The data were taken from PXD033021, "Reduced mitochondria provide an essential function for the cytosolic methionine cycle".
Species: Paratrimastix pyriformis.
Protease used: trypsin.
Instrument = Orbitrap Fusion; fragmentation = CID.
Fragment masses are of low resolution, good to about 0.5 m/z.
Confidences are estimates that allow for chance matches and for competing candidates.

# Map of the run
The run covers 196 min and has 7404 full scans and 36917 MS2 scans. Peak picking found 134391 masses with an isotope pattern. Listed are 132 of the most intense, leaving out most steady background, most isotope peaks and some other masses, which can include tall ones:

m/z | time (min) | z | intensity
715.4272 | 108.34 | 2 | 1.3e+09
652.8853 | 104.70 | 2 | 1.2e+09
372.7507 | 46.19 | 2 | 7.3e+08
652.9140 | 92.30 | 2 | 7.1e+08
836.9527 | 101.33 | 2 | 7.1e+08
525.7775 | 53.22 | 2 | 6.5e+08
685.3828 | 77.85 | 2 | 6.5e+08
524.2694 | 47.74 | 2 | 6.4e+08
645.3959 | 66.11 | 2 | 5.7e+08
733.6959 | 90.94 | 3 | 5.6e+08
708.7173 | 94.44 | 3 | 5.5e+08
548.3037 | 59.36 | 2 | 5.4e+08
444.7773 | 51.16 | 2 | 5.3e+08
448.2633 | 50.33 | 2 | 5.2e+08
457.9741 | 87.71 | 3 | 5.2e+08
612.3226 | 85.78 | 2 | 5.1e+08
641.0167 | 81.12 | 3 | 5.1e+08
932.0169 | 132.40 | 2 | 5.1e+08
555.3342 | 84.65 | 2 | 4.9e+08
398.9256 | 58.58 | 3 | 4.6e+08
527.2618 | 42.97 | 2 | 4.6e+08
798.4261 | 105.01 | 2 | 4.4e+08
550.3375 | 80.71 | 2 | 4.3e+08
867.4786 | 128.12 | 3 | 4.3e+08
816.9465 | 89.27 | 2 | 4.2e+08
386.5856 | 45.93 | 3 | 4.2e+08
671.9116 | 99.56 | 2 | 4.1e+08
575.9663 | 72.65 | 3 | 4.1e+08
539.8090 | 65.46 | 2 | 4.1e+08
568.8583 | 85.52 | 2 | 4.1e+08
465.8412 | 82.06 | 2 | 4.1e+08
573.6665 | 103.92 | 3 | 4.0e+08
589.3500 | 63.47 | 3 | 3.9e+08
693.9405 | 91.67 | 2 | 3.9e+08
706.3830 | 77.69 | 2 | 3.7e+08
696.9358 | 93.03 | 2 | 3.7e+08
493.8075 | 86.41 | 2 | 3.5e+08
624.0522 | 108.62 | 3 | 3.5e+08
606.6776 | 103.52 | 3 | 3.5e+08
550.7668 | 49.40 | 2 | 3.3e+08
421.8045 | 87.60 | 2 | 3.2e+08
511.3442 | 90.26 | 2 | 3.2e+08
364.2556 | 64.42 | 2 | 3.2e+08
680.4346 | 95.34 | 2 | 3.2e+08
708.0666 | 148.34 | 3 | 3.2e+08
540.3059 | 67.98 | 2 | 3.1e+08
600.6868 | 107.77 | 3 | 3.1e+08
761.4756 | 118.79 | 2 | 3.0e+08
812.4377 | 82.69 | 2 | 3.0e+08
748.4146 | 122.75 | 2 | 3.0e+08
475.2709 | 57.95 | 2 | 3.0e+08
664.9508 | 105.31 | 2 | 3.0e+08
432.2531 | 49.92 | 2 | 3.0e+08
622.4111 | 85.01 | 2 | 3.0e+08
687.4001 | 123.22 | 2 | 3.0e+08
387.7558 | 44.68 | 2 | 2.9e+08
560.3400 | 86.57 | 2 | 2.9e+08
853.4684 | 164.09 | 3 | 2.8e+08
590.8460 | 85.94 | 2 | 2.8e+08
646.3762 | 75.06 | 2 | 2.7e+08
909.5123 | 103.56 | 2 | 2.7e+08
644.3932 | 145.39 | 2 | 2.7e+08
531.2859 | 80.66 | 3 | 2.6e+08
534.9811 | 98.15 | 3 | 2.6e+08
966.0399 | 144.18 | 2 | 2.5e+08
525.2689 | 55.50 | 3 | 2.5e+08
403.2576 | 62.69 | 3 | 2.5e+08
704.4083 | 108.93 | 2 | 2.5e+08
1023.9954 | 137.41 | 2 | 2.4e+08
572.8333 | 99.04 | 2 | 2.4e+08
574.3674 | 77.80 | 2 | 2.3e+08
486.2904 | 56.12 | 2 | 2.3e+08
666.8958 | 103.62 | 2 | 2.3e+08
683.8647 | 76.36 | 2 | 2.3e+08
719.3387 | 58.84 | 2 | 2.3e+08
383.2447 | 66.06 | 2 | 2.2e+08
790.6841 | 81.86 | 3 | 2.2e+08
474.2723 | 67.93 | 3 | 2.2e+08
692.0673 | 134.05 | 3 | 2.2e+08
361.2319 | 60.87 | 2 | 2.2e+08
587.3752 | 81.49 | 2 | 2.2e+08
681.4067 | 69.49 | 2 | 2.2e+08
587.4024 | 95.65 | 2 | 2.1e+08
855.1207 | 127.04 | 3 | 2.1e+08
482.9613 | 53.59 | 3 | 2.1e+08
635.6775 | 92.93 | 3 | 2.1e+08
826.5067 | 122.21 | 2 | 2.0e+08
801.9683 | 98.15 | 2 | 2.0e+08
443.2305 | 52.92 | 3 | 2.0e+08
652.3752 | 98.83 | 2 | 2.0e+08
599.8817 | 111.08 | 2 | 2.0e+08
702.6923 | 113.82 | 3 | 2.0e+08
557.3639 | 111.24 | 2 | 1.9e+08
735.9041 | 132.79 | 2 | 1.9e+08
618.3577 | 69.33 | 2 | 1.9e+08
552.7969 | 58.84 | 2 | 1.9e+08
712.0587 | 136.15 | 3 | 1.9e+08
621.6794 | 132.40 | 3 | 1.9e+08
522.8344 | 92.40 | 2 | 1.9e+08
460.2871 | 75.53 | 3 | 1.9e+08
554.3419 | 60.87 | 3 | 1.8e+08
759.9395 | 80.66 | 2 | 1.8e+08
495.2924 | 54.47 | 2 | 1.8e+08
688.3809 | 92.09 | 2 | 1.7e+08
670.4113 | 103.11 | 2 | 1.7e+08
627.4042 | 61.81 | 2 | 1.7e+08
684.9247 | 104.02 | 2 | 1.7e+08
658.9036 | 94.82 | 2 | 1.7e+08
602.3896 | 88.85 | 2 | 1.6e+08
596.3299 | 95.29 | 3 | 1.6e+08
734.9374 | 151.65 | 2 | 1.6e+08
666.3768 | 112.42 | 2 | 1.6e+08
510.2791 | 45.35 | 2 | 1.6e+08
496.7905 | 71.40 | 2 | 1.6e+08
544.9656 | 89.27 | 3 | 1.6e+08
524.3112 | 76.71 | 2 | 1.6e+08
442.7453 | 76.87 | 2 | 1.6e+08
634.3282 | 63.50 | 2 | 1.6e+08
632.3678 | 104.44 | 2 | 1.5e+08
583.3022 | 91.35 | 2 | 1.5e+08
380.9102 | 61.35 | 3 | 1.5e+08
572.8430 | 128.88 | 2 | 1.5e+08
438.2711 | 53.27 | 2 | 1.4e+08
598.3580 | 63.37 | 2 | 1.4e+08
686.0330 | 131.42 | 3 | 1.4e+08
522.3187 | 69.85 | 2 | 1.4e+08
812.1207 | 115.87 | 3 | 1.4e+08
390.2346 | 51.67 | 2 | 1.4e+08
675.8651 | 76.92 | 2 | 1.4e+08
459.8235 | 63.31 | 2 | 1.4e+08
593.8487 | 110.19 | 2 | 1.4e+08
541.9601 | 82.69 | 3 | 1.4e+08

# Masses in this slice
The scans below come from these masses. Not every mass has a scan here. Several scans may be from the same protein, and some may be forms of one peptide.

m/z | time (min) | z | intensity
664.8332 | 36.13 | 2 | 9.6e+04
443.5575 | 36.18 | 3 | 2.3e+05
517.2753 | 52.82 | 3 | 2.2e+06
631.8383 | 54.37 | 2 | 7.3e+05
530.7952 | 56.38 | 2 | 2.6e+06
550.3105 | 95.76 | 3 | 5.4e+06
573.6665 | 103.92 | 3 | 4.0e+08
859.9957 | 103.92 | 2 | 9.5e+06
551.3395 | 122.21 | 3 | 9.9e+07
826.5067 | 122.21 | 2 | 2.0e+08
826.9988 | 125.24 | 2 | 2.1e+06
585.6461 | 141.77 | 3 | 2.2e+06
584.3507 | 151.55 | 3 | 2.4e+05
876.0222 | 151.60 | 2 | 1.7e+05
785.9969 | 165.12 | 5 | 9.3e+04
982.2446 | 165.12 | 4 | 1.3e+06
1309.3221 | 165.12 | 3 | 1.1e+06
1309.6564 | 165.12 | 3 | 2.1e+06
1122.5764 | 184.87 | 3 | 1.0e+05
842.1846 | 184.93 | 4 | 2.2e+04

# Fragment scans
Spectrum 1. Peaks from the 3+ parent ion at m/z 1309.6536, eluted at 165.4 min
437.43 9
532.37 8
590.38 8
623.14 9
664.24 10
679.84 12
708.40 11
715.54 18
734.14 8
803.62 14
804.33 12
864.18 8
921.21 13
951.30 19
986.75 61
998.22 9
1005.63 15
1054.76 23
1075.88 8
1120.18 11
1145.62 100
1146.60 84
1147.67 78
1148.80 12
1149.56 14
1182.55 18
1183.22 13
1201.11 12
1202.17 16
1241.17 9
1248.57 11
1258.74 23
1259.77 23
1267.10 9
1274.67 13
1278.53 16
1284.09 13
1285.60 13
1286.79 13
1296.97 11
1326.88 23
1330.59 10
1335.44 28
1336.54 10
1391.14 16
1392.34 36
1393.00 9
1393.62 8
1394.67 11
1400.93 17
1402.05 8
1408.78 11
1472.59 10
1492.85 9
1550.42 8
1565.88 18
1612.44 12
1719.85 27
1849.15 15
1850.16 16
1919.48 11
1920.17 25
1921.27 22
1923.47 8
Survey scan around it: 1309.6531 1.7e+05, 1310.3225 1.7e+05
Proposed sequence: (+229.16)-GTAQQPEIYFQLLEASNNEYAALPEIVQEQM(+15.99)R selected as M+1 (unlikely); or (+229.16)-GTAQQPEIYFQLLEASNNEYAALPEIVQEQ(+0.98)M(+15.99)R (unlikely); or (+229.16)-GTAQQPEIYFQLLEASNNEYAALPEIVQ(+0.98)EQM(+15.99)R (unlikely)
From: Pyruvate:ferredoxin oxidoreductase (PAPYR_5359, A0ABQ8UHW7), if the peptide is right
Fragment annotation (best match):
m/z 1145.62: y9+
m/z 1258.74: y10+
m/z 1400.93: y12+
m/z 715.54: b5+
m/z 1054.76: b8+
m/z 1492.85: b11+
m/z 1182.55: b19++
m/z 1146.60: y9+ M+1
m/z 1259.77: y10+ M+1
m/z 1402.05: y12+ M+1

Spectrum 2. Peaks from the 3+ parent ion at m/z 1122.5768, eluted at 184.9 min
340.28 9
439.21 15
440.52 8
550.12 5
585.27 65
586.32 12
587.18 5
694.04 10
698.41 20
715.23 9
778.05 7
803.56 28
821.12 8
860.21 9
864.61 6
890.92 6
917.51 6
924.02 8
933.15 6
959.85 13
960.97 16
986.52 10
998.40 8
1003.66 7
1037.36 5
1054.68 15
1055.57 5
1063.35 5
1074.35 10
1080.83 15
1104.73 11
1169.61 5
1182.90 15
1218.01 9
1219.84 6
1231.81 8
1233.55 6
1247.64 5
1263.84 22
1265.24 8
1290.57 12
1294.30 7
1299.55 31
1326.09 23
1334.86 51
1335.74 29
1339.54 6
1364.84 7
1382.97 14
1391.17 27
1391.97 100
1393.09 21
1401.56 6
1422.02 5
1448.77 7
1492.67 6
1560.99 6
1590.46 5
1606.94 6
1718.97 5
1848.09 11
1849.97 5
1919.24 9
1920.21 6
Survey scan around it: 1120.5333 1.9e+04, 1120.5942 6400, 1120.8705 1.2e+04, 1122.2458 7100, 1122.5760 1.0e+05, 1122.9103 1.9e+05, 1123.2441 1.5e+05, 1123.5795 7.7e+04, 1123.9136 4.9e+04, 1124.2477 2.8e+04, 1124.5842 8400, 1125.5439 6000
Proposed sequence: (+229.16)-GTAQQPEIYFQLLEASNNEYAALPEIVQ (probable)
From: Pyruvate:ferredoxin oxidoreductase (PAPYR_5359, A0ABQ8UHW7)
Fragment annotation:
m/z 585.27: y5+
m/z 698.41: y6+
m/z 715.23: b5+
m/z 1054.68: b8+
m/z 1364.84: b10+
m/z 1492.67: b11+
m/z 803.56: b12++
m/z 1718.97: b13+
m/z 860.21: b13++
m/z 1848.09: b14+
m/z 1919.24: b15+
m/z 959.85: b15++
m/z 1263.84: b20++
m/z 1299.55: b21++
m/z 1334.86: b22++
m/z 1391.17: b23++
m/z 1560.99: b26++
m/z 986.52: y9-NH3+
m/z 1290.57: b21-H2O++ or b21-NH3++
m/z 586.32: y5+ M+1
m/z 1055.57: b8+ M+1
m/z 1920.21: b15+ M+1

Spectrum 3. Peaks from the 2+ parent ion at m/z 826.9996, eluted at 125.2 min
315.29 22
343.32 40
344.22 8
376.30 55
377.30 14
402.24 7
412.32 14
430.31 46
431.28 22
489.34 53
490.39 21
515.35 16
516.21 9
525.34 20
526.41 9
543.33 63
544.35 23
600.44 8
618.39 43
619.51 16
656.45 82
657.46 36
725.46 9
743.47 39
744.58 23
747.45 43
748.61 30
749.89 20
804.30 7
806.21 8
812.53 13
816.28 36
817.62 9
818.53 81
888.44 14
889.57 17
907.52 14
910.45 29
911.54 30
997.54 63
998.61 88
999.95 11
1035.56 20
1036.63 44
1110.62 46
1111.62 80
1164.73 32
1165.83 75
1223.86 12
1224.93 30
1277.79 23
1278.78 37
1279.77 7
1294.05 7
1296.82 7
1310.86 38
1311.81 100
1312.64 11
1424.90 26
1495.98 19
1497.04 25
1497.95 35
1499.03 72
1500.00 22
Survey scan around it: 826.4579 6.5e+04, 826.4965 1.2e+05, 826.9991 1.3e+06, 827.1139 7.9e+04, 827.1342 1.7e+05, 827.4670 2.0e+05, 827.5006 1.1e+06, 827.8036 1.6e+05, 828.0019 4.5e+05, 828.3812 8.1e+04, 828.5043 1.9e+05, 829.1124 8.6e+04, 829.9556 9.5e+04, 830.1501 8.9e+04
Proposed sequence: (+229.16)-ISILSYEQ(+0.98)IK(+229.16) (confident)
From: Pyruvate:ferredoxin oxidoreductase (PAPYR_5359, A0ABQ8UHW7)
Fragment annotation:
m/z 376.30: y1+
m/z 489.34: y2+
m/z 618.39: y3+
m/z 747.45: y4+
m/z 910.45: y5+
m/z 997.54: y6+
m/z 1110.62: y7+
m/z 1223.86: y8+
m/z 1310.86: y9+
m/z 343.32: b1+
m/z 430.31: b2+
m/z 543.33: b3+
m/z 656.45: b4+
m/z 743.47: b5+
m/z 1035.56: b7+
m/z 1164.73: b8+
m/z 1277.79: b9+
m/z 600.44: y3-H2O+
m/z 412.32: b2-H2O+
m/z 525.34: b3-H2O+
m/z 725.46: b5-H2O+
m/z 315.29: a1+
m/z 402.24: a2+
m/z 515.35: a3+
m/z 377.30: y1+ M+1
m/z 490.39: y2+ M+1
m/z 526.41: b3-H2O+ M+1
m/z 544.35: b3+ M+1
m/z 619.51: y3+ M+1
m/z 657.46: b4+ M+1
m/z 744.58: b5+ M+1

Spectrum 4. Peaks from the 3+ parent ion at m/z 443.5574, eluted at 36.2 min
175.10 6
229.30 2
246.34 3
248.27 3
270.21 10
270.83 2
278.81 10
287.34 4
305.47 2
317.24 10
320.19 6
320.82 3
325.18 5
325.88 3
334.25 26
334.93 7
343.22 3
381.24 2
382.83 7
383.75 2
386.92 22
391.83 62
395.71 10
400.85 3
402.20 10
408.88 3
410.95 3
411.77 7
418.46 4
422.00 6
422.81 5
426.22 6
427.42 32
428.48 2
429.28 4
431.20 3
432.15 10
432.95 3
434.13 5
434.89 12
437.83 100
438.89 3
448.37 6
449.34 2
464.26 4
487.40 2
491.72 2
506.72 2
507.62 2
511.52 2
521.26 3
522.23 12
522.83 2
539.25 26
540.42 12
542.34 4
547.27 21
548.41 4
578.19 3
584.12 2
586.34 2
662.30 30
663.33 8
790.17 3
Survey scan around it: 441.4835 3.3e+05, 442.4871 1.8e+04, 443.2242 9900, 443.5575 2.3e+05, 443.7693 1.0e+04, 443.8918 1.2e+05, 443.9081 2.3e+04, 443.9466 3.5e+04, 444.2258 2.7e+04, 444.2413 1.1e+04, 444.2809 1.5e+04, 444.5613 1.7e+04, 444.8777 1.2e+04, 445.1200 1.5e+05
Proposed sequence: (+229.16)-GDHQDVMAAR (confident)
From: Pyruvate:ferredoxin oxidoreductase (PAPYR_5359, A0ABQ8UHW7)
Fragment annotation:
m/z 175.10: y1+
m/z 317.24: y3+
m/z 547.27: y5+
m/z 662.30: y6+
m/z 395.71: y7++
m/z 464.26: y8++
m/z 402.20: b2+
m/z 539.25: b3+
m/z 270.21: b3++
m/z 334.25: b4++
m/z 391.83: b5++
m/z 506.72: b7++
m/z 431.20: y4-NH3+
m/z 386.92: y7-H2O++
m/z 521.26: b3-H2O+
m/z 432.15: b6-H2O++
m/z 522.23: y9++ or b3-NH3+
m/z 437.83: prec-H2O+++
m/z 540.42: b3+ M+1
m/z 548.41: y5+ M+1
m/z 663.33: y6+ M+1

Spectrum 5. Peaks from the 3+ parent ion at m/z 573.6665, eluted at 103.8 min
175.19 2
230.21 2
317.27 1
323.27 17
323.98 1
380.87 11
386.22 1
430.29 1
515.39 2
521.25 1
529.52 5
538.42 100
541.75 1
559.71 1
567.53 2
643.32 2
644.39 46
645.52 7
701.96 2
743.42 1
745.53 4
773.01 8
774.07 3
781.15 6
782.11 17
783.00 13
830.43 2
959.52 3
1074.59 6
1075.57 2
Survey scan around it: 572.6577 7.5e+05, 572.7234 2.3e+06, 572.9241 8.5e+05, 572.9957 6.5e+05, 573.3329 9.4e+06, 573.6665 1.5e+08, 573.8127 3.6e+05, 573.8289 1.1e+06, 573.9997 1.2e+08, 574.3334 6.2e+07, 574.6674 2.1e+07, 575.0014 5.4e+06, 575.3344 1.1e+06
Proposed sequence: (+229.16)-SLVDWEDIK(+229.16)R (confident)
From: Pyruvate:ferredoxin oxidoreductase (PAPYR_5359, A0ABQ8UHW7)
Fragment annotation:
m/z 323.27: y3++
m/z 380.87: y4++
m/z 538.42: y6++
m/z 701.96: y9++
m/z 317.27: b1+
m/z 430.29: b2+
m/z 644.39: b4+
m/z 830.43: b5+
m/z 959.52: b6+
m/z 1074.59: b7+
m/z 773.01: b9++
m/z 515.39: y2-NH3+

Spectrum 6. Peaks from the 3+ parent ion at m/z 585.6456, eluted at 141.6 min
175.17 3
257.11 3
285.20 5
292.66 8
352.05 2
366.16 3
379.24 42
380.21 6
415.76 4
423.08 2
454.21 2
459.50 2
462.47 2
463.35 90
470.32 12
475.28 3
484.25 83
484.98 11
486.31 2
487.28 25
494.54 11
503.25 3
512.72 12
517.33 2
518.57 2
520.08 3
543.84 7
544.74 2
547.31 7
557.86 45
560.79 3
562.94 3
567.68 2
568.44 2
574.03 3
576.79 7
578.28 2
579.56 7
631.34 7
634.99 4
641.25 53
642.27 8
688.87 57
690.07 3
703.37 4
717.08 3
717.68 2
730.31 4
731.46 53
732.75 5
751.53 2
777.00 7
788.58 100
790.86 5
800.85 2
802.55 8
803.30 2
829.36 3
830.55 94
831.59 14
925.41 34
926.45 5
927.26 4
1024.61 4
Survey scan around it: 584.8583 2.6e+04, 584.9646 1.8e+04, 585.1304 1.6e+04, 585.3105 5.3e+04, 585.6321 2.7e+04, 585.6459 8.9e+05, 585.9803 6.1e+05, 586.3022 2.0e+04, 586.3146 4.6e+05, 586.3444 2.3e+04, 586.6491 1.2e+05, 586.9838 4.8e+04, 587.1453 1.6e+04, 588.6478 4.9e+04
Proposed sequence: (+229.16)-GSLPFVHFFDGFR (confident)
From: Pyruvate:ferredoxin oxidoreductase (PAPYR_5359, A0ABQ8UHW7)
Fragment annotation:
m/z 175.17: y1+
m/z 379.24: y3+
m/z 494.54: y4+
m/z 641.25: y5+
m/z 788.58: y6+
m/z 925.41: y7+
m/z 463.35: y7++
m/z 1024.61: y8+
m/z 512.72: y8++
m/z 634.99: y10++
m/z 487.28: b3+
m/z 292.66: b4++
m/z 731.46: b5+
m/z 830.55: b6+
m/z 415.76: b6++
m/z 484.25: b7++
m/z 557.86: b8++
m/z 631.34: b9++
m/z 688.87: b10++
m/z 717.68: b11++
m/z 790.86: b12++
m/z 470.32: b3-NH3+
m/z 802.55: a6+
m/z 380.21: y3+ M+1
m/z 642.27: y5+ M+1
m/z 831.59: b6+ M+1
m/z 926.45: y7+ M+1

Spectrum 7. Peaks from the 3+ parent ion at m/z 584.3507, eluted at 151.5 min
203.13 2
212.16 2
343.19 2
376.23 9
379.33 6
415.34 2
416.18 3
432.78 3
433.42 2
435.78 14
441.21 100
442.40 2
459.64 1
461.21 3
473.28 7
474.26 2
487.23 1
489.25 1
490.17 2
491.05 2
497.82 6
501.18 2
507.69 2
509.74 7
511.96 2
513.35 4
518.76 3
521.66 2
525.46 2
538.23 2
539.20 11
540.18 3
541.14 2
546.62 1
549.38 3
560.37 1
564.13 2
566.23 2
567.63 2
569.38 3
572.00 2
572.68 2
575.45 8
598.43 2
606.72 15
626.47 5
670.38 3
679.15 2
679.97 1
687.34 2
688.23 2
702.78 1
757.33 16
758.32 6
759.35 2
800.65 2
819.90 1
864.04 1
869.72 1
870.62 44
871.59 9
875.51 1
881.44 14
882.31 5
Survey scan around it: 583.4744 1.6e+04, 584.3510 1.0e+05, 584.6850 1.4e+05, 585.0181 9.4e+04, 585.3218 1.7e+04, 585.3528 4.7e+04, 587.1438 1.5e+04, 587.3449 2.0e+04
Proposed sequence: (+229.16)-GLLLMIPNMYK(+229.16) (confident)
From: Pyruvate:ferredoxin oxidoreductase (PAPYR_5359, A0ABQ8UHW7)
Fragment annotation:
m/z 376.23: y1+
m/z 539.20: y2+
m/z 670.38: y3+
m/z 881.44: y5+
m/z 441.21: y5++
m/z 497.82: y6++
m/z 513.35: b3+
m/z 626.47: b4+
m/z 757.33: b5+
m/z 379.33: b5++
m/z 870.62: b6+
m/z 435.78: b6++
m/z 606.72: b9++
m/z 540.18: y2+ M+1
m/z 758.32: b5+ M+1
m/z 871.59: b6+ M+1
m/z 882.31: y5+ M+1

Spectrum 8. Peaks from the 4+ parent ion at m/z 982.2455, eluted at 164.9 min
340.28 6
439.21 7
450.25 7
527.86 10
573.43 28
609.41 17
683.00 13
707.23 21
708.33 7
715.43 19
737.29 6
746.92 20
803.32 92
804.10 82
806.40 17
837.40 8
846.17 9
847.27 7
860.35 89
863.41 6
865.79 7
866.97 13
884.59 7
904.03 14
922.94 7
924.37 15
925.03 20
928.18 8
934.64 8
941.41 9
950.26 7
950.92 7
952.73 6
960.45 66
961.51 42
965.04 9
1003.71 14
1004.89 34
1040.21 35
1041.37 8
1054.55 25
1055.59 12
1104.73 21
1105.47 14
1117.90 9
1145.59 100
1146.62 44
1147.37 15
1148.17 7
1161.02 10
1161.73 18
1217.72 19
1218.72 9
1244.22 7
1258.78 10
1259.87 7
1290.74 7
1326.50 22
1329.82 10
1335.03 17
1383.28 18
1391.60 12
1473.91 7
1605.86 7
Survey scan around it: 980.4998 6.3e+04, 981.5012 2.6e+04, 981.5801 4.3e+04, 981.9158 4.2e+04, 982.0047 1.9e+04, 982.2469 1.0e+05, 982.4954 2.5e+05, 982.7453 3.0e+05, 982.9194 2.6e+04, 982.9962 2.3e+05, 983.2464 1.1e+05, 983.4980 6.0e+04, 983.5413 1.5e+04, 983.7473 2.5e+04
Compared with scan 2, the neutral mass is about 560.24 Da heavier. Recurring here: that scan's b5+, b8+, b22++ and b23++. Moved by the same mass: that scan's y5+ to 1145.59 (y9+ here), y6+ to 1258.78 (y10+ here).
Proposed sequence: (+229.16)-GTAQQPEIYFQLLEASNNEYAALPEIVQEQM(+15.99)R (confident)
From: Pyruvate:ferredoxin oxidoreductase (PAPYR_5359, A0ABQ8UHW7)
Fragment annotation:
m/z 450.25: y3+
m/z 707.23: y5+
m/z 806.40: y6+
m/z 1145.59: y9+
m/z 573.43: y9++
m/z 1258.78: y10+
m/z 1329.82: y11+
m/z 904.03: y15++
m/z 1004.89: y17++
m/z 1040.21: y18++
m/z 1104.73: y19++
m/z 1161.02: y20++
m/z 715.43: b5+
m/z 941.41: b7+
m/z 1054.55: b8+
m/z 527.86: b8++
m/z 609.41: b9++
m/z 683.00: b10++
m/z 746.92: b11++
m/z 1605.86: b12+
m/z 1003.71: b16++
m/z 1117.90: b18++
m/z 1335.03: b22++
m/z 1391.60: b23++
m/z 1217.72: y21++ or b9+
m/z 708.33: y5+ M+1
m/z 1055.59: b8+ M+1
m/z 1146.62: y9+ M+1
m/z 1259.87: y10+ M+1

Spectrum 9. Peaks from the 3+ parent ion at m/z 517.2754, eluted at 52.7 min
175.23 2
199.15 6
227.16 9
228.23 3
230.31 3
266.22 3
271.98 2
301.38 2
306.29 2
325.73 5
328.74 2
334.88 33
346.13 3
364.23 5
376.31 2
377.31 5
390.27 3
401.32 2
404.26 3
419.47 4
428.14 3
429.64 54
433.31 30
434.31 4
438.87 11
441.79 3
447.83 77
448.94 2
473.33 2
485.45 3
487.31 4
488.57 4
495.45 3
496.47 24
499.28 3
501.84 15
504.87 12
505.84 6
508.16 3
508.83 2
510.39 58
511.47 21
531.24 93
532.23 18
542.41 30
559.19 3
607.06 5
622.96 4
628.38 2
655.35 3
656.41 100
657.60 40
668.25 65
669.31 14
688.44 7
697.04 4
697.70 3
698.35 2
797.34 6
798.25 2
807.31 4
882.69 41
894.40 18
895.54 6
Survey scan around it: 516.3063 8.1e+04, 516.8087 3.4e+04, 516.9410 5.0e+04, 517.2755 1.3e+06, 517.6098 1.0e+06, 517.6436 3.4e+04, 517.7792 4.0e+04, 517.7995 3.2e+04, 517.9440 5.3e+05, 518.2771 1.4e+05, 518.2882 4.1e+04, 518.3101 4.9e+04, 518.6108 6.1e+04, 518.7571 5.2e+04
Proposed sequence: (+229.16)-AGALNPEHPQMR (confident)
From: Pyruvate:ferredoxin oxidoreductase (PAPYR_5359, A0ABQ8UHW7)
Fragment annotation:
m/z 175.23: y1+
m/z 306.29: y2+
m/z 531.24: y4+
m/z 668.25: y5+
m/z 334.88: y5++
m/z 797.34: y6+
m/z 894.40: y7+
m/z 447.83: y7++
m/z 504.87: y8++
m/z 542.41: b4+
m/z 656.41: b5+
m/z 441.79: b7++
m/z 510.39: b8++
m/z 622.96: b10++
m/z 688.44: b11++
m/z 438.87: y7-H2O++
m/z 401.32: a3+
m/z 532.23: y4+ M+1
m/z 657.60: b5+ M+1
m/z 669.31: y5+ M+1
m/z 798.25: y6+ M+1
m/z 895.54: y7+ M+1

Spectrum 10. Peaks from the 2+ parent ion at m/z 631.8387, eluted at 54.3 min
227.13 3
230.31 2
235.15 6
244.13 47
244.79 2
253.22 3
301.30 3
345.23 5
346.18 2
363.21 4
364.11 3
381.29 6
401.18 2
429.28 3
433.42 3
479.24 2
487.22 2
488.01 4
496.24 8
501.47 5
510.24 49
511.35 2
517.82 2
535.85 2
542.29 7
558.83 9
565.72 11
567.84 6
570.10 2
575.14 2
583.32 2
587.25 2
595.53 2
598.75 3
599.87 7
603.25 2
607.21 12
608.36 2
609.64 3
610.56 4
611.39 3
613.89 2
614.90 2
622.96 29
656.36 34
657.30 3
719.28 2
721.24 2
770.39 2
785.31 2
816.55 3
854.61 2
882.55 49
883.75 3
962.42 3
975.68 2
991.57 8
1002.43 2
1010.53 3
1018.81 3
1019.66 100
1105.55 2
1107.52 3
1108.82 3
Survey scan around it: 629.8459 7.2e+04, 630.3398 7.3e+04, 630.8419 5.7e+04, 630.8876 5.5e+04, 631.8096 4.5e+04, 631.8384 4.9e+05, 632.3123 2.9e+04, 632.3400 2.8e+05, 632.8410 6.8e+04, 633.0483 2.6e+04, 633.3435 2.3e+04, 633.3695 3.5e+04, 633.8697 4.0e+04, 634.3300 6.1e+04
Against scan 9, this peptide measures about 287.14 Da lighter. Recurring here: that scan's b4+ and b5+. Moved by the same mass: that scan's y4+ to 244.13 (y2+ here), y5+ to 381.29 (y3+ here), y6+ to 510.24 (y4+ here), y7+ to 607.21 (y5+ here).
Proposed sequence: (+229.16)-AGALNPEHPQ (confident)
From: Pyruvate:ferredoxin oxidoreductase (PAPYR_5359, A0ABQ8UHW7)
Fragment annotation:
m/z 244.13: y2+
m/z 381.29: y3+
m/z 510.24: y4+
m/z 607.21: y5+
m/z 721.24: y6+
m/z 962.42: y9+
m/z 301.30: b1+
m/z 429.28: b3+
m/z 542.29: b4+
m/z 656.36: b5+
m/z 882.55: b7+
m/z 1019.66: b8+
m/z 558.83: b9++
m/z 227.13: y2-NH3+
m/z 363.21: y3-H2O+
m/z 816.55: y7-H2O+
m/z 1002.43: b8-NH3+
m/z 991.57: a8+
m/z 622.96: prec-H2O++
m/z 511.35: y4+ M+1
m/z 608.36: y5+ M+1
m/z 657.30: b5+ M+1
m/z 883.75: b7+ M+1

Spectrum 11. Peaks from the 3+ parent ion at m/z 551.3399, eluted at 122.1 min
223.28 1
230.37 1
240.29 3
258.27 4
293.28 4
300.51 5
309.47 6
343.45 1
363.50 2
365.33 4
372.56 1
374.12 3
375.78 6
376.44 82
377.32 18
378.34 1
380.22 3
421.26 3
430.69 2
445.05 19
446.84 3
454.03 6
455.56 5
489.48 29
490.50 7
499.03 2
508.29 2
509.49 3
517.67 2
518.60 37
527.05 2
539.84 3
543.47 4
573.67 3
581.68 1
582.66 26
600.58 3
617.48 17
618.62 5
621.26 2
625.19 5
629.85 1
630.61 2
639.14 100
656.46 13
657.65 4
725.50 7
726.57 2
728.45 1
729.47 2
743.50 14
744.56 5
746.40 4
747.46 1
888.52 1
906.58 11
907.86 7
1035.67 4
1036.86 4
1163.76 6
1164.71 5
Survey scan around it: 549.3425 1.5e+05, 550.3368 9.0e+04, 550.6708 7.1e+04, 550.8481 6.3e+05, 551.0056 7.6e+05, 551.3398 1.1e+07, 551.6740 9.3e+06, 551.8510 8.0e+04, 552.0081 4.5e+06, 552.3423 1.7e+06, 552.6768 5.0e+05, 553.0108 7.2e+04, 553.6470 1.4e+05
Relative to scan 3, this peptide measures about 0.99 Da lighter. Shared peaks include that scan's b3+, b4+, b5+, b7+, y1+ and y2+.
Proposed sequence: (+229.16)-ISILSYEQIK(+229.16) (confident)
From: Pyruvate:ferredoxin oxidoreductase (PAPYR_5359, A0ABQ8UHW7)
Fragment annotation:
m/z 376.44: y1+
m/z 489.48: y2+
m/z 617.48: y3+
m/z 746.40: y4+
m/z 455.56: y5++
m/z 499.03: y6++
m/z 543.47: b3+
m/z 656.46: b4+
m/z 743.50: b5+
m/z 906.58: b6+
m/z 454.03: b6++
m/z 1035.67: b7+
m/z 518.60: b7++
m/z 1163.76: b8+
m/z 582.66: b8++
m/z 639.14: b9++
m/z 725.50: b5-H2O+
m/z 445.05: b6-H2O++
m/z 509.49: b7-H2O++
m/z 377.32: y1+ M+1
m/z 490.50: y2+ M+1
m/z 618.62: y3+ M+1
m/z 657.65: b4+ M+1
m/z 726.57: b5-H2O+ M+1
m/z 744.56: b5+ M+1
m/z 747.46: y4+ M+1
m/z 1164.71: b8+ M+1

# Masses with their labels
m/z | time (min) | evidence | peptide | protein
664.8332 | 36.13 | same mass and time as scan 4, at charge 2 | (+229.16)-GDHQDVMAAR | Pyruvate:ferredoxin oxidoreductase (A0ABQ8UHW7)
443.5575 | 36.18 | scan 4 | (+229.16)-GDHQDVMAAR | Pyruvate:ferredoxin oxidoreductase (A0ABQ8UHW7)
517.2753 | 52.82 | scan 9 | (+229.16)-AGALNPEHPQMR | Pyruvate:ferredoxin oxidoreductase (A0ABQ8UHW7)
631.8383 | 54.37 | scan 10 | (+229.16)-AGALNPEHPQ | Pyruvate:ferredoxin oxidoreductase (A0ABQ8UHW7)
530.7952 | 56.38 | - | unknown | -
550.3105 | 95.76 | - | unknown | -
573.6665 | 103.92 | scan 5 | (+229.16)-SLVDWEDIK(+229.16)R | Pyruvate:ferredoxin oxidoreductase (A0ABQ8UHW7)
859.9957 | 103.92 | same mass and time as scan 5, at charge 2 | (+229.16)-SLVDWEDIK(+229.16)R | Pyruvate:ferredoxin oxidoreductase (A0ABQ8UHW7)
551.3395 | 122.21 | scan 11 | (+229.16)-ISILSYEQIK(+229.16) | Pyruvate:ferredoxin oxidoreductase (A0ABQ8UHW7)
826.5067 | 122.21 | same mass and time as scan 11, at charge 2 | (+229.16)-ISILSYEQIK(+229.16) | Pyruvate:ferredoxin oxidoreductase (A0ABQ8UHW7)
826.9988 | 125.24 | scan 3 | (+229.16)-ISILSYEQ(+0.98)IK(+229.16) | Pyruvate:ferredoxin oxidoreductase (A0ABQ8UHW7)
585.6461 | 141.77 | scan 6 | (+229.16)-GSLPFVHFFDGFR | Pyruvate:ferredoxin oxidoreductase (A0ABQ8UHW7)
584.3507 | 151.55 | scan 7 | (+229.16)-GLLLMIPNMYK(+229.16) | Pyruvate:ferredoxin oxidoreductase (A0ABQ8UHW7)
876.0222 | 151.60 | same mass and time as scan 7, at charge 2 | (+229.16)-GLLLMIPNMYK(+229.16) | Pyruvate:ferredoxin oxidoreductase (A0ABQ8UHW7)
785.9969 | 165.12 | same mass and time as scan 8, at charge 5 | (+229.16)-GTAQQPEIYFQLLEASNNEYAALPEIVQEQM(+15.99)R | Pyruvate:ferredoxin oxidoreductase (A0ABQ8UHW7)
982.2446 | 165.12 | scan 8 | (+229.16)-GTAQQPEIYFQLLEASNNEYAALPEIVQEQM(+15.99)R | Pyruvate:ferredoxin oxidoreductase (A0ABQ8UHW7)
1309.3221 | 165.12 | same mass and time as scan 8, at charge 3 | (+229.16)-GTAQQPEIYFQLLEASNNEYAALPEIVQEQM(+15.99)R | Pyruvate:ferredoxin oxidoreductase (A0ABQ8UHW7)
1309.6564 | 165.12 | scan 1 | (+229.16)-GTAQQPEIYFQLLEASNNEYAALPEIVQEQM(+15.99)R selected as M+1 (only a guess) | Pyruvate:ferredoxin oxidoreductase (A0ABQ8UHW7), if the peptide is right
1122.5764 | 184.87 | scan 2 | (+229.16)-GTAQQPEIYFQLLEASNNEYAALPEIVQ | Pyruvate:ferredoxin oxidoreductase (A0ABQ8UHW7)
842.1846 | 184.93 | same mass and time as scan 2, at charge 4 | (+229.16)-GTAQQPEIYFQLLEASNNEYAALPEIVQ | Pyruvate:ferredoxin oxidoreductase (A0ABQ8UHW7)

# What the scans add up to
- Scans 2, 3, 4, 5, 6, 7, 8, 9, 10 and 11: 9 peptides of Pyruvate:ferredoxin oxidoreductase (PAPYR_5359, A0ABQ8UHW7). These scans cover residues 88-98, 124-133, 162-174, 182-201 and 204-247 of its 1200 residues. Scan 1 may belong here too.